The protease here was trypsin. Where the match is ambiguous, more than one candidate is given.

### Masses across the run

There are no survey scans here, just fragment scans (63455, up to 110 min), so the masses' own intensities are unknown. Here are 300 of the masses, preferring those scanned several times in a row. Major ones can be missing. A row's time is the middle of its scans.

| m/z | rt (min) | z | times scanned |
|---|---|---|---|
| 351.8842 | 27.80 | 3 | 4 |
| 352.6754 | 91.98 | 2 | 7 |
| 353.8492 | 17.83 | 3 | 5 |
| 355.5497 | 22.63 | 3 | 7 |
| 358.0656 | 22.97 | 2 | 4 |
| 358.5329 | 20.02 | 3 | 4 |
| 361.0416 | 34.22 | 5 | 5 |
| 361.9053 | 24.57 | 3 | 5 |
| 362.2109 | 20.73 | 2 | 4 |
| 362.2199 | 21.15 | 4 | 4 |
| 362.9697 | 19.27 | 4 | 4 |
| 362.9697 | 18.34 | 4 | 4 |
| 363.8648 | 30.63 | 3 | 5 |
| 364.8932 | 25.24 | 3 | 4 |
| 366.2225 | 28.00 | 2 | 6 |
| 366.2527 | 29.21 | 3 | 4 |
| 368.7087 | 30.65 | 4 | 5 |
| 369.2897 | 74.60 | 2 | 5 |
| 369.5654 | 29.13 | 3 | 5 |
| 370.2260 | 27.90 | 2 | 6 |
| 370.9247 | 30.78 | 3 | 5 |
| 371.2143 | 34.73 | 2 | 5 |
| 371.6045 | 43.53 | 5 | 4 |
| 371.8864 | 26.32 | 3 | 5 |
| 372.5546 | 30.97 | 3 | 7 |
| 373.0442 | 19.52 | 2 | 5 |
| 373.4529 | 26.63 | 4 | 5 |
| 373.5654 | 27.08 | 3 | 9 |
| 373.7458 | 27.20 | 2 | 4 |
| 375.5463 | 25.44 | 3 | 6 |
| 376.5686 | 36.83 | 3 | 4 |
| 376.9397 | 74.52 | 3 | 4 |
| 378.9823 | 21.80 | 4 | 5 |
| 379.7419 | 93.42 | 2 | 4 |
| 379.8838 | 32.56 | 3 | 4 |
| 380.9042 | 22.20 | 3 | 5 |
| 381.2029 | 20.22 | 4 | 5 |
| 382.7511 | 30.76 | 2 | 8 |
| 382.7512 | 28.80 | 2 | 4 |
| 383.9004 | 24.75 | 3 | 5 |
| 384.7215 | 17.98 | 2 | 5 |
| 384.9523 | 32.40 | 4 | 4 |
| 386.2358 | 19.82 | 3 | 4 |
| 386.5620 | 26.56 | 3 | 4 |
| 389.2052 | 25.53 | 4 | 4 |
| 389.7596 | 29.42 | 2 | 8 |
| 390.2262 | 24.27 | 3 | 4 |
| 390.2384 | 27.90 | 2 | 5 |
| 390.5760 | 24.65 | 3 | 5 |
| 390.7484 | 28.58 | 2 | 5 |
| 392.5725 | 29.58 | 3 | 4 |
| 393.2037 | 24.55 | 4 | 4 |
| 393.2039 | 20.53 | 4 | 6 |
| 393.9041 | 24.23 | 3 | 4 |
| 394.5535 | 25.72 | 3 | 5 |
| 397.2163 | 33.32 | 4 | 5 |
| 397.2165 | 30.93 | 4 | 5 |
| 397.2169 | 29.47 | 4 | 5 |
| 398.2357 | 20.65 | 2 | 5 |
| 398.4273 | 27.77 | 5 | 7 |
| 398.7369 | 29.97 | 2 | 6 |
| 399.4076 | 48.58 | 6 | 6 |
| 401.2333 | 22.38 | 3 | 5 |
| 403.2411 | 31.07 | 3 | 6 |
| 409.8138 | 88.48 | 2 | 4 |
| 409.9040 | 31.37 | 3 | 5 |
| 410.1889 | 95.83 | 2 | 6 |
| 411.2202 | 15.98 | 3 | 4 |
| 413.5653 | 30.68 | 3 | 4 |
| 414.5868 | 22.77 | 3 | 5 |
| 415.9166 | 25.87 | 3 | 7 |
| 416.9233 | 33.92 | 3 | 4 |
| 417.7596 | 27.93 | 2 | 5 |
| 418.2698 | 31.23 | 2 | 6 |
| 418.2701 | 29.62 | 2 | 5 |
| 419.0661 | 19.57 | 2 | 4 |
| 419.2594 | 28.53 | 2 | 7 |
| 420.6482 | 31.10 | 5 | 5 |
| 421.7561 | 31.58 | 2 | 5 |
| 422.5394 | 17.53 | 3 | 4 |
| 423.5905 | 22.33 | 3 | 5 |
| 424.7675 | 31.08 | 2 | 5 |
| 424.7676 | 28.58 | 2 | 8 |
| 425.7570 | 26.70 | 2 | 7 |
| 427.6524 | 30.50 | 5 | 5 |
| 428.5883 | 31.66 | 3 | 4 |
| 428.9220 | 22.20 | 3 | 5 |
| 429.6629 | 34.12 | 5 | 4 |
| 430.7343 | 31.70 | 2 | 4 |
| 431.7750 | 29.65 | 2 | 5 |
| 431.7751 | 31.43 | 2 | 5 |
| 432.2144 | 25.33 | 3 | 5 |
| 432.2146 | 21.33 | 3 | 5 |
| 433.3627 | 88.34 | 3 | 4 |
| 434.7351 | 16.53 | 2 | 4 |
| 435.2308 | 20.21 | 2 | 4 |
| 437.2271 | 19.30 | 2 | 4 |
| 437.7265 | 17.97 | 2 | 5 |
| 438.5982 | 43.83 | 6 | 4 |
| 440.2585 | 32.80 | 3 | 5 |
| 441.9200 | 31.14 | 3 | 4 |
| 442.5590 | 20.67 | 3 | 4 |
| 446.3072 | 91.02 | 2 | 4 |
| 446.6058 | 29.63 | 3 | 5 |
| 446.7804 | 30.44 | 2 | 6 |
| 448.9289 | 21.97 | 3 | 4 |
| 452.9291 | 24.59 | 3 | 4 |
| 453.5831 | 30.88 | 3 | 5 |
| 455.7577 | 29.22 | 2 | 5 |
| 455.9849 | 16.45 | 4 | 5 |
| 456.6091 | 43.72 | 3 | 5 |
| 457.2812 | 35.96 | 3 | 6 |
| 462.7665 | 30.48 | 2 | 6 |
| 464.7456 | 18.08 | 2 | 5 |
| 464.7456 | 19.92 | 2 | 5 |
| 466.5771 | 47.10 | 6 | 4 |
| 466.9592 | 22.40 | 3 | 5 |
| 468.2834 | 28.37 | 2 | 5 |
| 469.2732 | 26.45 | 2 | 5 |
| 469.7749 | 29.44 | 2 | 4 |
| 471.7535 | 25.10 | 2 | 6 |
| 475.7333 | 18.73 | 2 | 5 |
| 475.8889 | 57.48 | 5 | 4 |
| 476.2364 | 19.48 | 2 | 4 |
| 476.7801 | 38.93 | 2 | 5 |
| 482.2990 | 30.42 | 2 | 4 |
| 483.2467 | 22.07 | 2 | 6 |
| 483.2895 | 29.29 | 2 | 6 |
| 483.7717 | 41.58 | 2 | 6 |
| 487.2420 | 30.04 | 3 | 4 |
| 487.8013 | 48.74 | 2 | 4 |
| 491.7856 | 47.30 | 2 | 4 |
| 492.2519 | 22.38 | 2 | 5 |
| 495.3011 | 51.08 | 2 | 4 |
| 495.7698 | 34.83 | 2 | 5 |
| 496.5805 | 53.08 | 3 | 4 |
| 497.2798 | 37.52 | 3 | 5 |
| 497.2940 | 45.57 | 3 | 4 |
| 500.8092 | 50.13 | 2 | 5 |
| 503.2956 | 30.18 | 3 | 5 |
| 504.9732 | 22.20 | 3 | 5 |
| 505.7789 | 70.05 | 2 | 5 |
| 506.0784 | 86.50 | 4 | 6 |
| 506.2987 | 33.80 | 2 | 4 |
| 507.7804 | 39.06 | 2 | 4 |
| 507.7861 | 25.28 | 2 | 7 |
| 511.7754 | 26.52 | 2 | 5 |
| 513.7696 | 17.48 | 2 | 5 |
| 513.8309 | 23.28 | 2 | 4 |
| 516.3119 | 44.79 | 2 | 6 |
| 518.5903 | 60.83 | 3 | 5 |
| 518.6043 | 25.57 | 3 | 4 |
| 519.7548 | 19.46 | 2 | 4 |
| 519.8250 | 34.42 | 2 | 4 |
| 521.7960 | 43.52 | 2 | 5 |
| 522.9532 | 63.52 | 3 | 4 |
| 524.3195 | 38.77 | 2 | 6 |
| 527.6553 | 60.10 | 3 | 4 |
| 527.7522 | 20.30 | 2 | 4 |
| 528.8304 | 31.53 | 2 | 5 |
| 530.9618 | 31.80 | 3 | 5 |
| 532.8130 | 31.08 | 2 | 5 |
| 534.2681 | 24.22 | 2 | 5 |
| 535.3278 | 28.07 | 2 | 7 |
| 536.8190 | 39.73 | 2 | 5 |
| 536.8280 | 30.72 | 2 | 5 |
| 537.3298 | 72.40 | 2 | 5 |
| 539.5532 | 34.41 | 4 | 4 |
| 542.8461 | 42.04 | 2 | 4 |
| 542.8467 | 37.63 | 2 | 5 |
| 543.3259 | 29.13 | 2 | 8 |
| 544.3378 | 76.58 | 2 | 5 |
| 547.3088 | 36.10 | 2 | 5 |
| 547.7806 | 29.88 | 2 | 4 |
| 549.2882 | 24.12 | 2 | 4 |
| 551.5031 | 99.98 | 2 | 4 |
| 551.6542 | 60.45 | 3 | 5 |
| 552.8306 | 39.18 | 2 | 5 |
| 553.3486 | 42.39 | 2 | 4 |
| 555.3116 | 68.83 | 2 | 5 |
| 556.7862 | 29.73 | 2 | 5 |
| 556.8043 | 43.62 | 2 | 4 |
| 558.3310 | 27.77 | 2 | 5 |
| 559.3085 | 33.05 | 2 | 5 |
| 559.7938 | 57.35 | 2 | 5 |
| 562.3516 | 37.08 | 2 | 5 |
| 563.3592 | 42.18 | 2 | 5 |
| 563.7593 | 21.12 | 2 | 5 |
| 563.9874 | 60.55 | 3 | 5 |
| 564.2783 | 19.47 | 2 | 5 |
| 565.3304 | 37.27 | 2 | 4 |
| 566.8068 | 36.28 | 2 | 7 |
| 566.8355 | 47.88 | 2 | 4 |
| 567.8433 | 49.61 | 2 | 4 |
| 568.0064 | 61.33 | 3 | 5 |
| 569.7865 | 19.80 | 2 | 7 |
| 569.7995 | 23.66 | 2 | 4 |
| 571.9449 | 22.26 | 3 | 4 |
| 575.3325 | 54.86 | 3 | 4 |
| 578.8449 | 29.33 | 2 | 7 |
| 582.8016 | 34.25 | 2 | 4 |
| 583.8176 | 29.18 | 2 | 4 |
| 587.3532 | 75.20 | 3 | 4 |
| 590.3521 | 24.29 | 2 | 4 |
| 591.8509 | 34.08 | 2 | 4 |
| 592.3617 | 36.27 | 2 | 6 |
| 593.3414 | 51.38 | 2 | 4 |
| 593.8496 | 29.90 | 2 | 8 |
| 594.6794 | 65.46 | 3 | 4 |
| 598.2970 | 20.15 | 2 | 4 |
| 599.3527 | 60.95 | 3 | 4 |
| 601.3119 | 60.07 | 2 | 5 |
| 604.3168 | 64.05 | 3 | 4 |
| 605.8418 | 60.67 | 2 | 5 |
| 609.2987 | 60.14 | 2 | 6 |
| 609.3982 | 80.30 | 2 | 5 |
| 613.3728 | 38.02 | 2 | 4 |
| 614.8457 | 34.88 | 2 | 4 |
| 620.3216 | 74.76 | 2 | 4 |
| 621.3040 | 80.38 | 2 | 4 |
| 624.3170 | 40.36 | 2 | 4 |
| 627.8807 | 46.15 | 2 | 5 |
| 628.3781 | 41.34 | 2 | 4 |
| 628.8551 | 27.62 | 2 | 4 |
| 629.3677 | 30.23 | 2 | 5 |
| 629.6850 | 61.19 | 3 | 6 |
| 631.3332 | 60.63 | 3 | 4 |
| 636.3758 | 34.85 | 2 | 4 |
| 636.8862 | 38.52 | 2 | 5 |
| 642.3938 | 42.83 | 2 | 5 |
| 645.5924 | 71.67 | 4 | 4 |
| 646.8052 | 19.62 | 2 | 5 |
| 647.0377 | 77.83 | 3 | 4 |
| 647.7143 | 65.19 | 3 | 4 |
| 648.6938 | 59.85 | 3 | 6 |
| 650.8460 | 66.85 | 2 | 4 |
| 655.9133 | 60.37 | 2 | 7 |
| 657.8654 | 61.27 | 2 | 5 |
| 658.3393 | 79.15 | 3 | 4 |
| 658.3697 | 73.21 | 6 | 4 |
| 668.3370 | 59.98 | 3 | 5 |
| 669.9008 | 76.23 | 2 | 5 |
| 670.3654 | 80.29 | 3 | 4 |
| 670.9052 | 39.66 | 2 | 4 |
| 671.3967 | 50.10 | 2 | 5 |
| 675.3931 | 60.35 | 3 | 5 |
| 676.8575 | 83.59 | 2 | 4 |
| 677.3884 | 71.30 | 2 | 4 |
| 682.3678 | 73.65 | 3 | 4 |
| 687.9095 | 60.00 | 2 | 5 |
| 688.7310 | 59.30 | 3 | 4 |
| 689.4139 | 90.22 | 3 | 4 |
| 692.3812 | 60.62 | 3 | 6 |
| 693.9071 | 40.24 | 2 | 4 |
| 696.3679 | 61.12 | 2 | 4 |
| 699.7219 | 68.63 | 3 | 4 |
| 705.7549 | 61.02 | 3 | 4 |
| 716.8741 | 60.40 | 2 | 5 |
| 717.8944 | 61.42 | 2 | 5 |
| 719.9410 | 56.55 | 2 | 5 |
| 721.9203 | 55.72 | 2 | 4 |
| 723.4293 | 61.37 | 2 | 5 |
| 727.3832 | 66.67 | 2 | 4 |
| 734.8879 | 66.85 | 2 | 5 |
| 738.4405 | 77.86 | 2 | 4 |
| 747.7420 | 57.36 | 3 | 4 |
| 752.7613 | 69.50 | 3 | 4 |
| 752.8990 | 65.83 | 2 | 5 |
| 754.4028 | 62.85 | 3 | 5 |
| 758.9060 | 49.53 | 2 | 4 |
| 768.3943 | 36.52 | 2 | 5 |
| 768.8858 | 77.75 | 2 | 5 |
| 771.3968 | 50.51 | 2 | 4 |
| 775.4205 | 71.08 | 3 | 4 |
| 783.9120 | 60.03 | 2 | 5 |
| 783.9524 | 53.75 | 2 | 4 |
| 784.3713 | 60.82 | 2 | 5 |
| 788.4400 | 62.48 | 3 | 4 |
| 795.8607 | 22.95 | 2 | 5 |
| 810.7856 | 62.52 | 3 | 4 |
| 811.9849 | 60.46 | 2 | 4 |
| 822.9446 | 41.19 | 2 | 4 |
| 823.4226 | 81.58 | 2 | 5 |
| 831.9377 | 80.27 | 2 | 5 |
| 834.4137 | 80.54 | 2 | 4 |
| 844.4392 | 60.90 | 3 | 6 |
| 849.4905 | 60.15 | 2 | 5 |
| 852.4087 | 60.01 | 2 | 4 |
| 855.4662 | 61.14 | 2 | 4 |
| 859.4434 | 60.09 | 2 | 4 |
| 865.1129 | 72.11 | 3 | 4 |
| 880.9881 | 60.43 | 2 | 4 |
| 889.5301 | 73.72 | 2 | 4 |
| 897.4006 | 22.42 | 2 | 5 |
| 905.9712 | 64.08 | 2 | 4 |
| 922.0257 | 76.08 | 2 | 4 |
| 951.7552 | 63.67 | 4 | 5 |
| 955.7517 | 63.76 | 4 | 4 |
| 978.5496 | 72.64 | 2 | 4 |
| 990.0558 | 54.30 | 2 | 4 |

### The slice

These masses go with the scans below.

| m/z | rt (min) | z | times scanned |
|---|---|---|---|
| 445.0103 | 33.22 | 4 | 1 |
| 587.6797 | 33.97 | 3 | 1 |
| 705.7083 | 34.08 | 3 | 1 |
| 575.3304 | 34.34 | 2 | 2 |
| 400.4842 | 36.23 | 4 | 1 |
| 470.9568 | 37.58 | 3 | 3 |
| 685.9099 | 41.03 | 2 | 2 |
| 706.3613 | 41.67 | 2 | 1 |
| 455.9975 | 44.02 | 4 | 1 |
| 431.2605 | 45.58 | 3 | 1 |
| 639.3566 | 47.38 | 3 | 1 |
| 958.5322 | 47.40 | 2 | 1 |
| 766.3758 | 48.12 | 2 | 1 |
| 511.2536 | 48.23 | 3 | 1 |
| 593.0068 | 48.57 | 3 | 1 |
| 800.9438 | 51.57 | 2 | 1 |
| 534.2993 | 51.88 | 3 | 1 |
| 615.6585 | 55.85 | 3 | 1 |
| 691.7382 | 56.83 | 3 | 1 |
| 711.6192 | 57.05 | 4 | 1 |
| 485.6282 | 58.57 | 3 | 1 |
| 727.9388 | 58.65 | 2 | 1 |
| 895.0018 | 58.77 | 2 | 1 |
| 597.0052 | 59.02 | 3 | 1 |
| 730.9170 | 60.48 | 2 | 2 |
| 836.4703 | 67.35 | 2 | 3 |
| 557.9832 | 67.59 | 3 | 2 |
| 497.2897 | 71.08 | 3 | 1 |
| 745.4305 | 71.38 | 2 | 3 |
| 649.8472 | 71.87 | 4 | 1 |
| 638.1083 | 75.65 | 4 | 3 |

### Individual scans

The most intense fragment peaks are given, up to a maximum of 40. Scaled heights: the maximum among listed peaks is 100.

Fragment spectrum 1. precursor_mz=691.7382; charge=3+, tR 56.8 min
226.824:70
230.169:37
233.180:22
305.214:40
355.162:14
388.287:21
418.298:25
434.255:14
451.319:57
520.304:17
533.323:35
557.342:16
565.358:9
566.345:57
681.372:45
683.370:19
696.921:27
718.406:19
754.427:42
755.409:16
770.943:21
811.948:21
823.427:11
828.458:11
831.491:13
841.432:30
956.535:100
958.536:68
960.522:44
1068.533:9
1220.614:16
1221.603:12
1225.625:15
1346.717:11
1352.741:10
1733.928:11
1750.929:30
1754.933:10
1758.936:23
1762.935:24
Ion assignments: 451.319 y1+ +K(tmtpro), 566.345 y2+ +D, 681.372 y3+ +N(deam), 557.342 y4++ +K(tmtpro), 770.943 y8++, 828.458 y9++ +D, 418.298 b1+ +(tmtpro)-I, 533.323 b2+ +D, 718.406 b4+ +NA, 831.491 b5+ +L, 960.522 b6+ +E, 696.921 b7++ +K(tmtpro), 754.427 b8++ +N(deam), 811.948 b9++ +D, 305.214 tag ion
Matches:
1. (tmtpro)-IDNALEK(tmtpro)N(deam)DK(tmtpro) [firm]

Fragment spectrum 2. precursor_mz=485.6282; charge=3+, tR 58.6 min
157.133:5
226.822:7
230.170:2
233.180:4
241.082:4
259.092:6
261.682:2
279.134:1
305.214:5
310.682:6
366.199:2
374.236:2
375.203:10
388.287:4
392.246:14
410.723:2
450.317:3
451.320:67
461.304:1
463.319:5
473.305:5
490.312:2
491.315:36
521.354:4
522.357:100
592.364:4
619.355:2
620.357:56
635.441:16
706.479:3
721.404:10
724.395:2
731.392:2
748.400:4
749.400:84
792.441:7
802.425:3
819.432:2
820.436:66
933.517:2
Ion assignments: 451.320 y1+ +K(tmtpro), 522.357 y2+ +A, 261.682 y2++, 635.441 y3+ +L, 706.479 y4+ +A, 392.246 b1+ +(tmtpro)-S, 491.315 b2+ +V, 620.357 b3+ +E, 749.400 b4+ +E, 820.436 b5+ +A, 933.517 b6+ +L, 473.305 b2-H2O+, 731.392 b4-H2O+, 802.425 b5-H2O+, 463.319 a2+, 592.364 a3+, 721.404 a4+, 792.441 a5+, 241.082 int. EE-H2O, 259.092 int. EE, 305.214 tag ion
Matches:
1. (tmtpro)-SVEEALAK(tmtpro) [firm]

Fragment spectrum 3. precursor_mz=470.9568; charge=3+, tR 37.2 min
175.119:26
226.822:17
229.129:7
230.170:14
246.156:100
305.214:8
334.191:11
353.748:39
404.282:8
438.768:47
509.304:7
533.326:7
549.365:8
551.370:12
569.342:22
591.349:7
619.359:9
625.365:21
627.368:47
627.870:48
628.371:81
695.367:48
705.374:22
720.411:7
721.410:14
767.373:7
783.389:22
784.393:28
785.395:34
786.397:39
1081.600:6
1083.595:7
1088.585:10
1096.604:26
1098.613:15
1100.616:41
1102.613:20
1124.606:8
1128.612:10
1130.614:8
Ion assignments: 175.119 y1+ +R, 353.748 y3++ +K(tmtpro)V, 404.282 b1+ +(tmtpro)-V, 533.326 b2+ +E, 705.374 b4+ +GN(deam), 569.342 b5++ +K(tmtpro), 305.214 tag ion
Matches:
1. (tmtpro)-VEGN(deam)K(tmtpro)VR [fair]

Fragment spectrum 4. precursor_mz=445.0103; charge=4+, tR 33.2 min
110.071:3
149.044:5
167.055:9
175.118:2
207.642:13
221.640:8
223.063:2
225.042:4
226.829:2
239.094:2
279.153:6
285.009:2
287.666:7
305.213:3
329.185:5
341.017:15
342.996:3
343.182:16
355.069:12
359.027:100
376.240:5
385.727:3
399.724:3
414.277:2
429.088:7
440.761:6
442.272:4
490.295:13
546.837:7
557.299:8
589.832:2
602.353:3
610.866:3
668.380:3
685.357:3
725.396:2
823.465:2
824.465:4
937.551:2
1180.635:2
Ion assignments: 175.118 y1+ +R, 376.240 y4++ +SGK(tmtpro), 440.761 y5++ +E, 490.295 y6++ +V, 546.837 y7++ +I, 610.866 y8++ +Q, 668.380 y9++ +D, 442.272 b1+ +(tmtpro)-H, 221.640 b1++, 557.299 b2+ +D, 279.153 b2++, 685.357 b3+ +Q, 343.182 b3++, 399.724 b4++ +I, 602.353 y8-NH3++, 414.277 a1+, 110.071 H immonium, 305.213 tag ion
Matches:
1. (tmtpro)-HDQIVESGK(tmtpro)R [firm]

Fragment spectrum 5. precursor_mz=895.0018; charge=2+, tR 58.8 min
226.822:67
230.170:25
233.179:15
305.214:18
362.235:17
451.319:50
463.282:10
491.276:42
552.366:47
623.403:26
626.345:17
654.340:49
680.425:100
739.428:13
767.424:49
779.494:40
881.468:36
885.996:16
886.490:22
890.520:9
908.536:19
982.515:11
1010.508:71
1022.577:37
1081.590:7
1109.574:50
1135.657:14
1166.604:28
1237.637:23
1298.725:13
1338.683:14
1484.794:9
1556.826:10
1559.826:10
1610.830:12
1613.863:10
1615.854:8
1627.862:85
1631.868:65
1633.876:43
Ion assignments: 451.319 y1+ +K(tmtpro), 552.366 y2+ +T, 623.403 y3+ +A, 680.425 y4+ +G, 779.494 y5+ +V, 908.536 y6+ +E, 1022.577 y7+ +N, 1135.657 y8+ +L, 1298.725 y9+ +Y, 362.235 b1+ +(tmtpro)-G, 491.276 b2+ +E, 654.340 b3+ +Y, 767.424 b4+ +L, 881.468 b5+ +N, 1010.508 b6+ +E, 1109.574 b7+ +V, 1166.604 b8+ +G, 1237.637 b9+ +A, 1338.683 b10+ +T, 890.520 y6-H2O+, 463.282 a2+, 626.345 a3+, 739.428 a4+, 982.515 a6+, 885.996 parent-H2O++, 886.490 parent-NH3++, 305.214 tag ion
Matches:
1. (tmtpro)-GEYLNEVGATK(tmtpro) [firm]

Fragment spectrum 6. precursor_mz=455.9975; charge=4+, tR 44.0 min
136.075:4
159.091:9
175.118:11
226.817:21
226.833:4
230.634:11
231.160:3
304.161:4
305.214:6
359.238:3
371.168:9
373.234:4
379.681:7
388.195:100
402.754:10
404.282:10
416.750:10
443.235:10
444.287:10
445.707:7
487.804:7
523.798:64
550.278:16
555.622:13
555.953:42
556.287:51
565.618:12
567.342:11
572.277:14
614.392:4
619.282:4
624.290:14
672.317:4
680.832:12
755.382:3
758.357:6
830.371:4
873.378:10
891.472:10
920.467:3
Ion assignments: 175.118 y1+ +R, 304.161 y2+ +E, 230.634 y3++ +R, 388.195 y5++ +WE, 445.707 y6++ +D, 624.290 y10++, 680.832 y11++ +L, 231.160 b1++ +(tmtpro)-R, 373.234 b4++ +LGN, 416.750 b5++ +S, 523.798 b7++ +VD, 443.235 y3-NH3+, 572.277 y4-NH3+, 758.357 y5-NH3+, 379.681 y5-NH3++, 873.378 y6-NH3+, 672.317 y11-NH3++, 614.392 b3-NH3+, 159.091 W immonium, 305.214 tag ion
Matches:
1. (tmtpro)-RLGNSVDWERER [firm]

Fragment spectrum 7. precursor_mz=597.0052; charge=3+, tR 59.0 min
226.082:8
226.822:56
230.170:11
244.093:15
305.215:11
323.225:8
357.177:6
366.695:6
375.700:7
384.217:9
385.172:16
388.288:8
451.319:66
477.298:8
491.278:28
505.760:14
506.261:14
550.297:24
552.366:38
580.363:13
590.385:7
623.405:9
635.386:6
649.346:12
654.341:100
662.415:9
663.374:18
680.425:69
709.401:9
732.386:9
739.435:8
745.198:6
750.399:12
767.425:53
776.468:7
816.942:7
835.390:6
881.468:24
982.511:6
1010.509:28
The same neutral mass as scan 5, in a different charge state and at about the same time. The peaks in common include that scan's b3+, b4+, b5+, b6+, y1+, y2+, y3+ and y4+.
Ion assignments: 451.319 y1+ +K(tmtpro), 552.366 y2+ +T, 623.405 y3+ +A, 680.425 y4+ +G, 491.278 b2+ +(tmtpro)-GE, 654.341 b3+ +Y, 767.425 b4+ +L, 881.468 b5+ +N, 1010.509 b6+ +E, 662.415 y4-H2O+, 739.435 a4+, 982.511 a6+, 226.082 int. NE-H2O, 244.093 int. NE, 357.177 int. LNE, 305.215 tag ion
Matches:
1. (tmtpro)-GEYLNEVGATK(tmtpro) [firm]

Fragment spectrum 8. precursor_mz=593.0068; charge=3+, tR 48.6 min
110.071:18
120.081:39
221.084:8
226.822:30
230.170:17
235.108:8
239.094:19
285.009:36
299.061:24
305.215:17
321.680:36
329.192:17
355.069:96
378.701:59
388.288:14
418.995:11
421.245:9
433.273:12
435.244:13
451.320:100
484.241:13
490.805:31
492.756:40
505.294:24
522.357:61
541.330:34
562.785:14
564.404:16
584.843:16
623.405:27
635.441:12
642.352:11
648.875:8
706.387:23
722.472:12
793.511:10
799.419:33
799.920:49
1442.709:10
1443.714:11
Ion assignments: 451.320 y1+ +K(tmtpro), 564.404 y2+ +I, 635.441 y3+ +A, 722.472 y4+ +S, 793.511 y5+ +A, 505.294 b2+ +(tmtpro)-AE, 642.352 b3+ +H, 321.680 b3++, 378.701 b4++ +N, 435.244 b5++ +L, 492.756 b6++ +D, 484.241 b6-NH3++, 562.785 b8-H2O++, 110.071 H immonium, 305.215 tag ion
Matches:
1. (tmtpro)-AEHNLDASAIK(tmtpro) [firm]

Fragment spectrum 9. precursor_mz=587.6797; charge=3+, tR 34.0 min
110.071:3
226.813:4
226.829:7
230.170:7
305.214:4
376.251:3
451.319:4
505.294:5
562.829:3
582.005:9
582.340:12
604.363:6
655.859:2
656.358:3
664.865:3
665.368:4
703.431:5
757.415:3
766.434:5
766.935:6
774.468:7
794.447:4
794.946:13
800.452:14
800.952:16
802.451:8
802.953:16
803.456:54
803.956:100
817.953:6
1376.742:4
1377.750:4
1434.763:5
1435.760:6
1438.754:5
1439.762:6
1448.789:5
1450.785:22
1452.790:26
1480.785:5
Ion assignments: 451.319 y1+ +K(tmtpro), 376.251 b1+ +(tmtpro)-A, 505.294 b2+ +E, 604.363 b3+ +V, 703.431 b4+ +V, 774.468 b5+ +A, 562.829 b8++ +HGR, 655.859 b10++ +GE, 582.340 b9-H2O++, 582.005 parent-NH3+++, 110.071 H immonium, 305.214 tag ion, 656.358 b10++ iso1
Matches:
1. (tmtpro)-AEVVAHGRGEK(tmtpro) [good]

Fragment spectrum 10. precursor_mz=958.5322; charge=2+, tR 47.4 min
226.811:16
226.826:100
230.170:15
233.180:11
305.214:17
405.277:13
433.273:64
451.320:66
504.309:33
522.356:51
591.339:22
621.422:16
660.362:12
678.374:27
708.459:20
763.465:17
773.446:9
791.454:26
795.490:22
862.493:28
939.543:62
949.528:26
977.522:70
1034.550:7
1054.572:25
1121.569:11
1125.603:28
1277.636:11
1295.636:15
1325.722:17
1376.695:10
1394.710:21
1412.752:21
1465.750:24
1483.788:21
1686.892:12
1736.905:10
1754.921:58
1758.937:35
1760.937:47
Ion assignments: 451.320 y1+ +K(tmtpro), 522.356 y2+ +A, 621.422 y3+ +V, 708.459 y4+ +S, 795.490 y5+ +S, 939.543 y7+ +GS, 1054.572 y8+ +D, 1125.603 y9+ +A, 1325.722 y11+ +SL, 1412.752 y12+ +S, 1483.788 y13+ +A, 433.273 b1+ +(tmtpro)-Q, 504.309 b2+ +A, 591.339 b3+ +S, 678.374 b4+ +S, 791.454 b5+ +L, 862.493 b6+ +A, 977.522 b7+ +D, 1034.550 b8+ +G, 1121.569 b9+ +S, 1295.636 b11+ +SS, 1394.710 b12+ +V, 1465.750 b13+ +A, 660.362 b4-H2O+, 773.446 b5-H2O+, 1277.636 b11-H2O+, 1376.695 b12-H2O+, 405.277 a1+, 763.465 a5+, 949.528 parent-H2O++, 305.214 tag ion
Matches:
1. (tmtpro)-QASSLADGSSSVAK(tmtpro) [firm]

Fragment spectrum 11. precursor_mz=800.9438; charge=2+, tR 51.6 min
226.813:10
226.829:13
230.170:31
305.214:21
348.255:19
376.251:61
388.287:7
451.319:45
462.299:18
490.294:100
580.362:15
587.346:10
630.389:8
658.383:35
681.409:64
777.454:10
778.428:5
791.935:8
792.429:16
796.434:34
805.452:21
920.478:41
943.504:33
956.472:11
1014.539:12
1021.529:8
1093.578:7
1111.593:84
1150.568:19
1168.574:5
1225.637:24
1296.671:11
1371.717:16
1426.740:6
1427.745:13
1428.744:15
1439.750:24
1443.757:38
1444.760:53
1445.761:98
Ion assignments: 451.319 y1+ +K(tmtpro), 580.362 y2+ +E, 681.409 y3+ +T, 796.434 y4+ +D, 943.504 y5+ +F, 1014.539 y6+ +A, 1111.593 y7+ +P, 1225.637 y8+ +N, 376.251 b1+ +(tmtpro)-A, 490.294 b2+ +N, 587.346 b3+ +P, 658.383 b4+ +A, 805.452 b5+ +F, 920.478 b6+ +D, 1021.529 b7+ +T, 1150.568 b8+ +E, 778.428 y4-H2O+, 1093.578 y7-H2O+, 348.255 a1+, 462.299 a2+, 630.389 a4+, 777.454 a5+, 791.935 parent-H2O++, 792.429 parent-NH3++, 305.214 tag ion
Matches:
1. (tmtpro)-ANPAFDTEK(tmtpro) [firm]

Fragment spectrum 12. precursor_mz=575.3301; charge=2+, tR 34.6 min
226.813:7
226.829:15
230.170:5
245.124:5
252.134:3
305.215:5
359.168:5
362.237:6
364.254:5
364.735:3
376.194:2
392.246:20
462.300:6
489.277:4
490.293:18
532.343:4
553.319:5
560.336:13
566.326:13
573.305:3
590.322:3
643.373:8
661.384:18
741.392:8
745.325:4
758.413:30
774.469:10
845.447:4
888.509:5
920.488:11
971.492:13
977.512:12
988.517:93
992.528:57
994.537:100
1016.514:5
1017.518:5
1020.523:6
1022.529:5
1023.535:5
Ion assignments: 376.194 y3+ +NSR, 489.277 y4+ +L, 590.322 y5+ +T, 758.413 y7+ +PA, 392.246 b1+ +(tmtpro)-S, 560.336 b3+ +PA, 661.384 b4+ +T, 774.469 b5+ +L, 888.509 b6+ +N, 245.124 y2-NH3+, 359.168 y3-NH3+, 741.392 y7-NH3+, 643.373 b4-H2O+, 364.254 a1+, 532.343 a3+, 566.326 parent-H2O++, 305.215 tag ion
Matches:
1. (tmtpro)-SPATLNSR [firm]

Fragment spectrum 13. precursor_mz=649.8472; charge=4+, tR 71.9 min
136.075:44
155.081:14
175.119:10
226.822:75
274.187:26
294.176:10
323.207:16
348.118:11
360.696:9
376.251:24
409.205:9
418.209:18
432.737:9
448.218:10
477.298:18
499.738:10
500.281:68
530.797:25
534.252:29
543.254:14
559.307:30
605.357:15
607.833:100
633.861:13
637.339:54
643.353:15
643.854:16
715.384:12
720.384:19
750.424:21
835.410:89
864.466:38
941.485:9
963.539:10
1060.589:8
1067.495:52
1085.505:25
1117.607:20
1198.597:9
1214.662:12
Ion assignments: 175.119 y1+ +R, 274.187 y2+ +V, 500.281 y4+ +PE, 637.339 y5+ +H, 750.424 y6+ +I, 864.466 y7+ +N, 432.737 y7++, 963.539 y8+ +V, 1060.589 y9+ +P, 530.797 y9++, 1117.607 y10+ +G, 559.307 y10++, 1214.662 y11+ +P, 607.833 y11++, 643.353 y12++ +A, 376.251 b1+ +(tmtpro)-A, 477.298 b2+ +T, 605.357 b3+ +Q, 720.384 b4+ +D, 835.410 b5+ +D, 1085.505 b7+ +YS, 1198.597 b8+ +L, 1067.495 b7-H2O+, 155.081 int. PG, 136.075 Y immonium, 643.854 y12++ iso1
Matches:
1. (tmtpro)-ATQDDYSLLAPGPVNIHPEVR [firm]

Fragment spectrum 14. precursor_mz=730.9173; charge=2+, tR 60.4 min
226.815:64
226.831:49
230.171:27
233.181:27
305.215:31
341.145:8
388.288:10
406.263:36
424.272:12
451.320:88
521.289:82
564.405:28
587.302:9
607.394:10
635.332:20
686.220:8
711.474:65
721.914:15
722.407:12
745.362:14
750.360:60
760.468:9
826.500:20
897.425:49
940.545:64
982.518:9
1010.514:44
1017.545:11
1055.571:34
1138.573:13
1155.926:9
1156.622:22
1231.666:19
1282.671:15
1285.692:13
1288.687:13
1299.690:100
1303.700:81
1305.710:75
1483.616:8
Ion assignments: 451.320 y1+ +K(tmtpro), 564.405 y2+ +L, 711.474 y3+ +F, 826.500 y4+ +D, 940.545 y5+ +N, 1055.571 y6+ +N(deam), 406.263 b1+ +(tmtpro)-T, 521.289 b2+ +N(deam), 635.332 b3+ +N, 750.360 b4+ +D, 897.425 b5+ +F, 1010.514 b6+ +L, 982.518 a6+, 721.914 parent-H2O++, 722.407 parent-NH3++, 305.215 tag ion
Matches:
1. (tmtpro)-TN(deam)NDFLK(tmtpro) [firm]

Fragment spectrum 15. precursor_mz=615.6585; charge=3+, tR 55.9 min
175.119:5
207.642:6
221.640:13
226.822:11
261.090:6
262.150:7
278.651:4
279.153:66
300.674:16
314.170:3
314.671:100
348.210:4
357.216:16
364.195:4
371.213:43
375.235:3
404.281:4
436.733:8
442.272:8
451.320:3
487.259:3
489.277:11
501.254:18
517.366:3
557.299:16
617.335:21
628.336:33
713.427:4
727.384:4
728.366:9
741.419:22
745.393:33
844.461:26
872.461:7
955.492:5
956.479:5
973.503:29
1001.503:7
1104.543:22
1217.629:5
Ion assignments: 175.119 y1+ +R, 262.150 y2+ +S, 375.235 y3+ +I, 489.277 y4+ +N, 617.335 y5+ +Q, 745.393 y6+ +Q, 844.461 y7+ +V, 973.503 y8+ +E, 487.259 y8++, 1104.543 y9+ +M, 1217.629 y10+ +L, 442.272 b1+ +(tmtpro)-H, 221.640 b1++, 557.299 b2+ +D, 279.153 b2++, 628.336 b3+ +A, 314.671 b3++, 741.419 b4+ +L, 371.213 b4++, 872.461 b5+ +M, 436.733 b5++, 1001.503 b6+ +E, 501.254 b6++, 727.384 y6-H2O+, 728.366 y6-NH3+, 364.195 y6-H2O++, 955.492 y8-H2O+, 956.479 y8-NH3+, 713.427 a4+, 261.090 int. ME
Matches:
1. (tmtpro)-HDALMEVQQNISR [firm]

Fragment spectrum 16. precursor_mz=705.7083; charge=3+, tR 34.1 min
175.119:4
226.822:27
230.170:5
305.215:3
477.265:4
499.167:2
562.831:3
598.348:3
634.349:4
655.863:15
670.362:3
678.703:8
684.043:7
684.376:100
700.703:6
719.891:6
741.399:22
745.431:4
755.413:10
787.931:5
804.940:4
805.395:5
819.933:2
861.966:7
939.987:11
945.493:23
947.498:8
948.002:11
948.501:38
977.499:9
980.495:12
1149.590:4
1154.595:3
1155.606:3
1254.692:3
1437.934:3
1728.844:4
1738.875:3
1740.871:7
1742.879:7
Ion assignments: 175.119 y1+ +R, 805.395 y8+, 819.933 y13++, 477.265 b2+ +(tmtpro)-GD, 562.831 b5++ +K(tmtpro)NT, 598.348 b6++ +A, 655.863 b7++ +D, 684.376 b8++ +G, 719.891 b9++ +A, 755.413 b10++ +A, 804.940 b11++ +V, 861.966 b12++ +N, 741.399 y8-CH4SO+, 787.931 y13-CH4SO++, 305.215 tag ion
Matches:
1. (tmtpro)-GDK(tmtpro)NTADGAAVNAM(ox)R [firm]

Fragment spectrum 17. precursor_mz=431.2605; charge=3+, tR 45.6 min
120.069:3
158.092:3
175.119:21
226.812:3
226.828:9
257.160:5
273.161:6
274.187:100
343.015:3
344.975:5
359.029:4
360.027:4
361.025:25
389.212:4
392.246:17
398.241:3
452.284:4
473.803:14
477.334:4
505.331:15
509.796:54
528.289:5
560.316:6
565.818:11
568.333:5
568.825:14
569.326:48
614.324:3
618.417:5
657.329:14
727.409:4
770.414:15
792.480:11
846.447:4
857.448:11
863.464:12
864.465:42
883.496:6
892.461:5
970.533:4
Ion assignments: 175.119 y1+ +R, 274.187 y2+ +V, 389.212 y3+ +D, 273.161 y4++ +R, 392.246 b1+ +(tmtpro)-S, 505.331 b2+ +I, 618.417 b3+ +L, 452.284 b5++ +ER, 509.796 b6++ +D, 158.092 y1-NH3+, 257.160 y2-NH3+, 528.289 y4-NH3+, 657.329 y5-NH3+, 770.414 y6-NH3+, 883.496 y7-NH3+, 477.334 a2+
Matches:
1. (tmtpro)-SILERDVR [firm]

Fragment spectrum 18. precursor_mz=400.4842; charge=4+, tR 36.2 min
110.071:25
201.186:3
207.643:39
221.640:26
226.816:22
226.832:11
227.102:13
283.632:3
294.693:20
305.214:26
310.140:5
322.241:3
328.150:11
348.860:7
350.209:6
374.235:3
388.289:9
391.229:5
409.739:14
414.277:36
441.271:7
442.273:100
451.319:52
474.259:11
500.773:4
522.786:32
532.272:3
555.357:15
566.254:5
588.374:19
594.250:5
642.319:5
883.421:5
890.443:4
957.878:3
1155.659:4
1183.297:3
Ion assignments: 451.319 y1+ +K(tmtpro), 588.374 y2+ +H, 294.693 y2++, 409.739 y4++ +TE, 474.259 y5++ +E, 522.786 y6++ +P, 348.860 y6+++, 442.273 b1+ +(tmtpro)-H, 221.640 b1++, 555.357 b2+ +L, 391.229 b4++ +PE, 350.209 y3-H2O++, 414.277 a1+, 227.102 int. PE, 310.140 int. PET-H2O, 328.150 int. PET, 594.250 int. PETEH, 110.071 H immonium, 305.214 tag ion
Matches:
1. (tmtpro)-HLPETEHK(tmtpro) [firm]

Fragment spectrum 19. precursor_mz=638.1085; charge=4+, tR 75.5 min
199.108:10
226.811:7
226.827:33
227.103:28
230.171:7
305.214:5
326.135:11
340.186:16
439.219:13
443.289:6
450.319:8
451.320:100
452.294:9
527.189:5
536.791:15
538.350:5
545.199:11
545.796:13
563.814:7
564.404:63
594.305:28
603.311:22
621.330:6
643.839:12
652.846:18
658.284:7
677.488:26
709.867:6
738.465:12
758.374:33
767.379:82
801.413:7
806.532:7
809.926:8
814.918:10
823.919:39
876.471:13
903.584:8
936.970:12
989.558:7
Ion assignments: 451.320 y1+ +K(tmtpro), 564.404 y2+ +L, 677.488 y3+ +L, 806.532 y4+ +E, 903.584 y5+ +P, 452.294 y5++, 545.199 b4+, 658.284 b5+ +I, 545.796 b6++ +K(tmtpro), 603.311 b7++ +D, 652.846 b8++ +V, 709.867 b9++ +N, 767.379 b10++ +D, 823.919 b11++ +L, 936.970 b13++ +PE, 443.289 y5-H2O++, 527.189 b4-H2O+, 536.791 b6-H2O++, 594.305 b7-H2O++, 643.839 b8-H2O++, 758.374 b10-H2O++, 814.918 b11-H2O++, 199.108 int. PE-CO, 227.103 int. PE, 340.186 int. LPE, 305.214 tag ion
Matches:
1. EYDHIK(tmtpro)DVNDLPELLK(tmtpro) [firm]

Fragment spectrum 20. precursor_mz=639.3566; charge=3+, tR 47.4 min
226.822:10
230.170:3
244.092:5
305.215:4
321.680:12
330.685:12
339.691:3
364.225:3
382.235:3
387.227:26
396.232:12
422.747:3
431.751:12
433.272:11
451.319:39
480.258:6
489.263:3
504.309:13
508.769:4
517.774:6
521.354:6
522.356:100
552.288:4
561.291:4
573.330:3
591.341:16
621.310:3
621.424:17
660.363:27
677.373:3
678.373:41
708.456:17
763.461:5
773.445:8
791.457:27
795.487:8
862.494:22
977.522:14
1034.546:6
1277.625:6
The same neutral mass as scan 10, in a different charge state and at about the same time. Recurring here: that scan's b6+, b7+, b8+, y1+, y2+, y3+, y4+ and y5+.
Ion assignments: 451.319 y1+ +K(tmtpro), 522.356 y2+ +A, 621.424 y3+ +V, 708.456 y4+ +S, 795.487 y5+ +S, 433.272 b1+ +(tmtpro)-Q, 504.309 b2+ +A, 591.341 b3+ +S, 678.373 b4+ +S, 791.457 b5+ +L, 862.494 b6+ +A, 977.522 b7+ +D, 1034.546 b8+ +G, 573.330 b3-H2O+, 660.363 b4-H2O+, 773.445 b5-H2O+, 1277.625 b11-H2O+, 763.461 a5+, 244.092 int. ADG, 305.215 tag ion
Matches:
1. (tmtpro)-QASSLADGSSSVAK(tmtpro) [firm]

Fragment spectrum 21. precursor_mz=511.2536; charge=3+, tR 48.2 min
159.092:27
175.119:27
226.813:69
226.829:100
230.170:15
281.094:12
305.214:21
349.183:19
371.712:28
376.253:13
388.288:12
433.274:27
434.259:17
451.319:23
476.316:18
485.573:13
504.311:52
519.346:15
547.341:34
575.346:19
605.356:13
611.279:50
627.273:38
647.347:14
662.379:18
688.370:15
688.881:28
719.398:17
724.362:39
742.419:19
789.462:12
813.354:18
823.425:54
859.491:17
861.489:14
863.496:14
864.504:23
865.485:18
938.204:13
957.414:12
Ion assignments: 175.119 y1+ +R, 349.183 y3+ +SS, 627.273 y5+ +DY, 813.354 y6+ +W, 957.414 y8+ +SG, 376.253 b1+ +(tmtpro)-A, 433.274 b2+ +G, 504.311 b3+ +A, 575.346 b4+ +A, 662.379 b5+ +S, 719.398 b6+ +G, 476.316 a3+, 159.092 W immonium, 305.214 tag ion
Matches:
1. (tmtpro)-AGAASGWDYSSR [firm]

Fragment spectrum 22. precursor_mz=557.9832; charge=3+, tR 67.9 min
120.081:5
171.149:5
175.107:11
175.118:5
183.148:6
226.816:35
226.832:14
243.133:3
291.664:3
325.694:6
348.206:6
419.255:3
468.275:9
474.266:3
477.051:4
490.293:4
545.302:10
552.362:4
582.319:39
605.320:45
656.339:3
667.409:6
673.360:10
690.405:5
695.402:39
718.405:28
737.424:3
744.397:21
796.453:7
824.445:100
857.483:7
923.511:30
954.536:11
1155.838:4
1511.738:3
Ion assignments: 175.118 y1+ +R, 474.266 y4+ +AID, 545.302 y5+ +A, 673.360 y6+ +Q, 744.397 y7+ +A, 857.483 y8+ +L, 954.536 y9+ +P, 419.255 b1+ +(tmtpro)-N, 490.293 b2+ +A, 605.320 b3+ +D, 718.405 b4+ +L, 656.339 y6-NH3+, 690.405 a4+
Matches:
1. (tmtpro)-NADLPLAQAAIDR [firm]

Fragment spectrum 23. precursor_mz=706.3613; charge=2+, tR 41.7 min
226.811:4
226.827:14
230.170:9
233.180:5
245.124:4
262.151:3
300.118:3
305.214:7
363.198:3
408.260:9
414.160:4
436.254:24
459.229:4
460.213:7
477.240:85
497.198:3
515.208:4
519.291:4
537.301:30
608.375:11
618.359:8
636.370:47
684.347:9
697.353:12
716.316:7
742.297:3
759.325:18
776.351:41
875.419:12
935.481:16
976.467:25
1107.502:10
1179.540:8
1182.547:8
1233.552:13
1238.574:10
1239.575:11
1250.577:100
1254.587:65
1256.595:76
Ion assignments: 262.151 y2+ +SR, 363.198 y3+ +T, 477.240 y4+ +N, 776.351 y7+ +PSD, 875.419 y8+ +V, 976.467 y9+ +T, 436.254 b1+ +(tmtpro)-M, 537.301 b2+ +T, 636.370 b3+ +V, 935.481 b6+ +PSD, 245.124 y2-NH3+, 459.229 y4-H2O+, 460.213 y4-NH3+, 759.325 y7-NH3+, 519.291 b2-H2O+, 618.359 b3-H2O+, 408.260 a1+, 608.375 a3+, 697.353 parent-H2O++, 300.118 int. PSD, 414.160 int. PSDN, 515.208 int. PSDNT, 305.214 tag ion
Matches:
1. (tmtpro)-MTVPSDNTSR [firm]

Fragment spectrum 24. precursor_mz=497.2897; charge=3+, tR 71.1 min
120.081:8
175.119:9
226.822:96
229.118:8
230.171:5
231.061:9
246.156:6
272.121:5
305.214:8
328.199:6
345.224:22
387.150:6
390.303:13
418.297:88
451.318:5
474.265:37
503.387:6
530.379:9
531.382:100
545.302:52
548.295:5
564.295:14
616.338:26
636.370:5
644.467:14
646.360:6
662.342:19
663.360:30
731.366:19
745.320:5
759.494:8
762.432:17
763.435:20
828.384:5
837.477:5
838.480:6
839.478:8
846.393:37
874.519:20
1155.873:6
Ion assignments: 175.119 y1+ +R, 246.156 y2+ +A, 345.224 y3+ +V, 474.265 y4+ +E, 545.302 y5+ +A, 616.338 y6+ +A, 731.366 y7+ +D, 846.393 y8+ +D, 418.297 b1+ +(tmtpro)-I, 531.382 b2+ +I, 644.467 b3+ +I, 759.494 b4+ +D, 874.519 b5+ +D, 328.199 y3-NH3+, 828.384 y8-H2O+, 390.303 a1+, 503.387 a2+, 229.118 int. ID, 231.061 int. DD, 272.121 int. AAE, 387.150 int. DAAE, 305.214 tag ion
Matches:
1. (tmtpro)-IIIDDAAEVAR [firm]

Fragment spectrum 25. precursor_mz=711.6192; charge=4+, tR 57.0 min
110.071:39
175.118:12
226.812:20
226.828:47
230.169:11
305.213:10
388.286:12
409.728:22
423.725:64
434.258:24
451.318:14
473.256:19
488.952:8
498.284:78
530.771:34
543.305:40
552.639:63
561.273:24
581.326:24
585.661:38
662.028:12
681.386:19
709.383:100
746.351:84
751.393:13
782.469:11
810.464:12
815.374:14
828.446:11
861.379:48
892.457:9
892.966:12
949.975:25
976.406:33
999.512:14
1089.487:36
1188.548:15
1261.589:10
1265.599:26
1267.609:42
Ion assignments: 175.118 y1+ +R, 561.273 y6+, 746.351 y8+ +GQ, 861.379 y9+ +N(deam), 976.406 y10+ +D, 1089.487 y11+ +L, 1188.548 y12+ +V, 892.457 y14++ +K(tmtpro)Y, 949.975 y15++ +D, 999.512 y16++ +V, 434.258 b1+ +(tmtpro)-E, 581.326 b2+ +F, 709.383 b3+ +Q, 423.725 b4++ +H, 473.256 b5++ +V, 530.771 b6++ +D, 498.284 b7+++ +K(tmtpro), 828.446 b8++ +Y, 552.639 b8+++, 585.661 b9+++ +V, 681.386 a3+, 810.464 int. VDK(tmtpro)Y, 110.071 H immonium, 305.213 tag ion, 892.966 y14++ iso1
Matches:
1. (tmtpro)-EFQHVDK(tmtpro)YVLDN(deam)GQGGSGQR [firm]

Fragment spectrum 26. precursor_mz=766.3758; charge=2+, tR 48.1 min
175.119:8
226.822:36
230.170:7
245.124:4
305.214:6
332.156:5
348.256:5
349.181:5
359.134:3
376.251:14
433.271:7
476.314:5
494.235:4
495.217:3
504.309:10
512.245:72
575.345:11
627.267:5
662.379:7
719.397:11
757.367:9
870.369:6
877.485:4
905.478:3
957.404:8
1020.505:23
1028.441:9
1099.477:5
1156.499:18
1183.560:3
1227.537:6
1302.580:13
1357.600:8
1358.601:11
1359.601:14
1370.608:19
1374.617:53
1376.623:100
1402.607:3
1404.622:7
Same neutral mass as scan 21, at another charge and at about the same time. Recurring here: that scan's b3+, b4+, b5+, b6+, y1+, y3+, y5+ and y8+.
Ion assignments: 175.119 y1+ +R, 349.181 y3+ +SS, 512.245 y4+ +Y, 627.267 y5+ +D, 870.369 y7+ +GW, 957.404 y8+ +S, 1028.441 y9+ +A, 1099.477 y10+ +A, 1156.499 y11+ +G, 376.251 b1+ +(tmtpro)-A, 433.271 b2+ +G, 504.309 b3+ +A, 575.345 b4+ +A, 662.379 b5+ +S, 719.397 b6+ +G, 905.478 b7+ +W, 1020.505 b8+ +D, 1183.560 b9+ +Y, 245.124 y2-NH3+, 332.156 y3-NH3+, 494.235 y4-H2O+, 495.217 y4-NH3+, 348.256 a1+, 476.314 a3+, 877.485 a7+, 757.367 parent-H2O++, 359.134 int. GWD, 305.214 tag ion
Matches:
1. (tmtpro)-AGAASGWDYSSR [firm]

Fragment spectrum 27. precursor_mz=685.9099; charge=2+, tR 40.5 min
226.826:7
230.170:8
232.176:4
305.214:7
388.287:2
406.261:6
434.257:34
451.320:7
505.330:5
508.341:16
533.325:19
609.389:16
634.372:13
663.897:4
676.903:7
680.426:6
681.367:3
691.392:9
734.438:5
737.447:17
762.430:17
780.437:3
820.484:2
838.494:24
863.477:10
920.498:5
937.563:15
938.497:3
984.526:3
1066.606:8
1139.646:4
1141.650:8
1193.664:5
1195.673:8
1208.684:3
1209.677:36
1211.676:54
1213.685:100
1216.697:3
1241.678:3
Ion assignments: 451.320 y1+ +K(tmtpro), 508.341 y2+ +G, 609.389 y3+ +T, 680.426 y4+ +A, 737.447 y5+ +G, 838.494 y6+ +T, 937.563 y7+ +V, 434.257 b1+ +(tmtpro)-E, 533.325 b2+ +V, 634.372 b3+ +T, 691.392 b4+ +G, 762.430 b5+ +A, 863.477 b6+ +T, 920.498 b7+ +G, 820.484 y6-H2O+, 406.261 a1+, 505.330 a2+, 734.438 a5+, 676.903 parent-H2O++, 305.214 tag ion
Matches:
1. (tmtpro)-EVTGATGK(tmtpro) [firm]

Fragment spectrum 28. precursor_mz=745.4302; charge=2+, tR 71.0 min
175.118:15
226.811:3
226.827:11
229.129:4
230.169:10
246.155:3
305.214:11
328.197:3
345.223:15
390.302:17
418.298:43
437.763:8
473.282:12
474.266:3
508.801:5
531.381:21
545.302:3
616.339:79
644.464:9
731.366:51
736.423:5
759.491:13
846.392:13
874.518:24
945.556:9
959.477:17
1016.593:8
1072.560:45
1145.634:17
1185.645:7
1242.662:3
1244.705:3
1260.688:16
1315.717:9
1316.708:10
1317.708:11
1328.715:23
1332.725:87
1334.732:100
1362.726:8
Same neutral mass as scan 24, in a different charge state and at about the same time. The peaks in common include that scan's y1+, y2+, y3+, y4+, y5+, y6+, y7+ and y8+.
Ion assignments: 175.118 y1+ +R, 246.155 y2+ +A, 345.223 y3+ +V, 474.266 y4+ +E, 545.302 y5+ +A, 616.339 y6+ +A, 731.366 y7+ +D, 846.392 y8+ +D, 959.477 y9+ +I, 1072.560 y10+ +I, 418.298 b1+ +(tmtpro)-I, 531.381 b2+ +I, 644.464 b3+ +I, 759.491 b4+ +D, 874.518 b5+ +D, 945.556 b6+ +A, 1016.593 b7+ +A, 1145.634 b8+ +E, 1244.705 b9+ +V, 229.129 y2-NH3+, 328.197 y3-NH3+, 390.302 a1+, 736.423 parent-H2O++, 305.214 tag ion
Matches:
1. (tmtpro)-IIIDDAAEVAR [firm]

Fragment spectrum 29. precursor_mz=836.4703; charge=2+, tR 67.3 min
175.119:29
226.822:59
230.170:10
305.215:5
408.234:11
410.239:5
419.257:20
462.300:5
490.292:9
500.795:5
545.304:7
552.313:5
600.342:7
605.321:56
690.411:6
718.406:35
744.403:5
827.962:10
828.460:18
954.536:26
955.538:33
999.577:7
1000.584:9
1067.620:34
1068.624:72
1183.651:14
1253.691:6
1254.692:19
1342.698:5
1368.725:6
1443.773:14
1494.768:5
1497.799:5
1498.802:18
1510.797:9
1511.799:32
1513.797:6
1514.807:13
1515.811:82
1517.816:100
The same neutral mass as scan 22, in a different charge state. The peaks in common include scan 22's b1+, b2+, b3+, b4+, y1+, y5+, y7+ and y9+.
Ion assignments: 175.119 y1+ +R, 545.304 y5+, 744.403 y7+ +AQ, 954.536 y9+ +PL, 1067.620 y10+ +L, 1253.691 y12+ +AD, 419.257 b1+ +(tmtpro)-N, 490.292 b2+ +A, 605.321 b3+ +D, 718.406 b4+ +L, 999.577 b7+ +PLA, 462.300 a2+, 690.411 a4+, 827.962 parent-NH3++, 410.239 int. PLAQ, 552.313 int. PLAQAA, 305.215 tag ion, 828.460 parent-NH3++ iso1
Matches:
1. (tmtpro)-NADLPLAQAAIDR [firm]

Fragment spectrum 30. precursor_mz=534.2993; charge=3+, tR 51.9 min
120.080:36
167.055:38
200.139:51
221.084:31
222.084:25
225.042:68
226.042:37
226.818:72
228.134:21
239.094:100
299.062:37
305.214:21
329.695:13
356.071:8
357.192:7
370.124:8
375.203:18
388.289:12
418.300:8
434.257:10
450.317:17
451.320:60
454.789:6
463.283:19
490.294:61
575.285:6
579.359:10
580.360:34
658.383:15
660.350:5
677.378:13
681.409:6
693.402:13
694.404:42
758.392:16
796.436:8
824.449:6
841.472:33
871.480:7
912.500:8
Same neutral mass as scan 11, at another charge and at about the same time. Recurring here: that scan's b2+, b4+, y1+, y2+, y3+ and y4+.
Ion assignments: 451.320 y1+ +K(tmtpro), 580.360 y2+ +E, 681.409 y3+ +T, 796.436 y4+ +D, 490.294 b2+ +(tmtpro)-AN, 658.383 b4+ +PA, 120.080 F immonium, 305.214 tag ion
Matches:
1. (tmtpro)-ANPAFDTEK(tmtpro) [firm]

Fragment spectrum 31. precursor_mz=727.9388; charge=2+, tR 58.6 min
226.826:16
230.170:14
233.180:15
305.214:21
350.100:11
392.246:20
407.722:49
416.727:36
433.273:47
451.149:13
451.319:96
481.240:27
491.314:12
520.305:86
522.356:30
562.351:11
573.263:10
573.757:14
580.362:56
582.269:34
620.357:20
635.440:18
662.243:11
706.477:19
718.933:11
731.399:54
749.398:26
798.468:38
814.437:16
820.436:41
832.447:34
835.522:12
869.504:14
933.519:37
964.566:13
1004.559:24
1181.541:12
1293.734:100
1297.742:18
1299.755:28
The same neutral mass as scan 2, in a different charge state and at about the same time. Shared peaks include scan 2's b3+, b4+, b5+, b6+, y1+, y2+, y3+ and y4+.
Ion assignments: 451.319 y1+ +K(tmtpro), 522.356 y2+ +A, 635.440 y3+ +L, 706.477 y4+ +A, 835.522 y5+ +E, 964.566 y6+ +E, 392.246 b1+ +(tmtpro)-S, 491.314 b2+ +V, 620.357 b3+ +E, 749.398 b4+ +E, 820.436 b5+ +A, 933.519 b6+ +L, 1004.559 b7+ +A, 718.933 parent-H2O++, 305.214 tag ion
Matches:
1. (tmtpro)-SVEEALAK(tmtpro) [firm]
Likely also present: (tmtpro)-QSPNTM(ox)SDMAAFEK(tmtpro), 3+, precursor 727.70. Ions: 520.305 b2+, 580.362 y2+, 731.399 b4+, 798.468 y4+, 832.447 b5+, 869.504 y5+, 1181.541 b8+

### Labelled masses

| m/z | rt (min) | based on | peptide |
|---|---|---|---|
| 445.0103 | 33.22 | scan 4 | (tmtpro)-HDQIVESGK(tmtpro)R |
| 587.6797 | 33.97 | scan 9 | (tmtpro)-AEVVAHGRGEK(tmtpro) |
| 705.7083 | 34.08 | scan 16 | (tmtpro)-GDK(tmtpro)NTADGAAVNAM(ox)R |
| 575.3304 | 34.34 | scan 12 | (tmtpro)-SPATLNSR |
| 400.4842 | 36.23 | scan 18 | (tmtpro)-HLPETEHK(tmtpro) |
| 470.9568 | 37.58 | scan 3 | (tmtpro)-VEGN(deam)K(tmtpro)VR (uncertain) |
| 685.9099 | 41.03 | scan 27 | (tmtpro)-EVTGATGK(tmtpro) |
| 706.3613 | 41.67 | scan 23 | (tmtpro)-MTVPSDNTSR |
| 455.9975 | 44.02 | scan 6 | (tmtpro)-RLGNSVDWERER |
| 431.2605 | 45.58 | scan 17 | (tmtpro)-SILERDVR |
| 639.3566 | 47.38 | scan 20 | (tmtpro)-QASSLADGSSSVAK(tmtpro) |
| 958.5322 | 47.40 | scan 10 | (tmtpro)-QASSLADGSSSVAK(tmtpro) |
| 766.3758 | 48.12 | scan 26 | (tmtpro)-AGAASGWDYSSR |
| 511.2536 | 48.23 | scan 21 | (tmtpro)-AGAASGWDYSSR |
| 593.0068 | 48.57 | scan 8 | (tmtpro)-AEHNLDASAIK(tmtpro) |
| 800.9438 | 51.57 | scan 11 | (tmtpro)-ANPAFDTEK(tmtpro) |
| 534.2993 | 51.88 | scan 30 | (tmtpro)-ANPAFDTEK(tmtpro) |
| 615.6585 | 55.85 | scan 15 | (tmtpro)-HDALMEVQQNISR |
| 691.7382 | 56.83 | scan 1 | (tmtpro)-IDNALEK(tmtpro)N(deam)DK(tmtpro) |
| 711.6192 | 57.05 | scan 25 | (tmtpro)-EFQHVDK(tmtpro)YVLDN(deam)GQGGSGQR |
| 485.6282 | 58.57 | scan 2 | (tmtpro)-SVEEALAK(tmtpro) |
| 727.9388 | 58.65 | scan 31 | (tmtpro)-SVEEALAK(tmtpro) |
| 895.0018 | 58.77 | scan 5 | (tmtpro)-GEYLNEVGATK(tmtpro) |
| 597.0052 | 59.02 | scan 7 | (tmtpro)-GEYLNEVGATK(tmtpro) |
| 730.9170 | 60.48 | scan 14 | (tmtpro)-TN(deam)NDFLK(tmtpro) |
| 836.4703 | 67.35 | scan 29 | (tmtpro)-NADLPLAQAAIDR |
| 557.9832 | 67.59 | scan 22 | (tmtpro)-NADLPLAQAAIDR |
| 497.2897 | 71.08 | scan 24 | (tmtpro)-IIIDDAAEVAR |
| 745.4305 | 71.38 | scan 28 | (tmtpro)-IIIDDAAEVAR |
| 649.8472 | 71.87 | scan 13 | (tmtpro)-ATQDDYSLLAPGPVNIHPEVR |
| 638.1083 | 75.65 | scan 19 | EYDHIK(tmtpro)DVNDLPELLK(tmtpro) |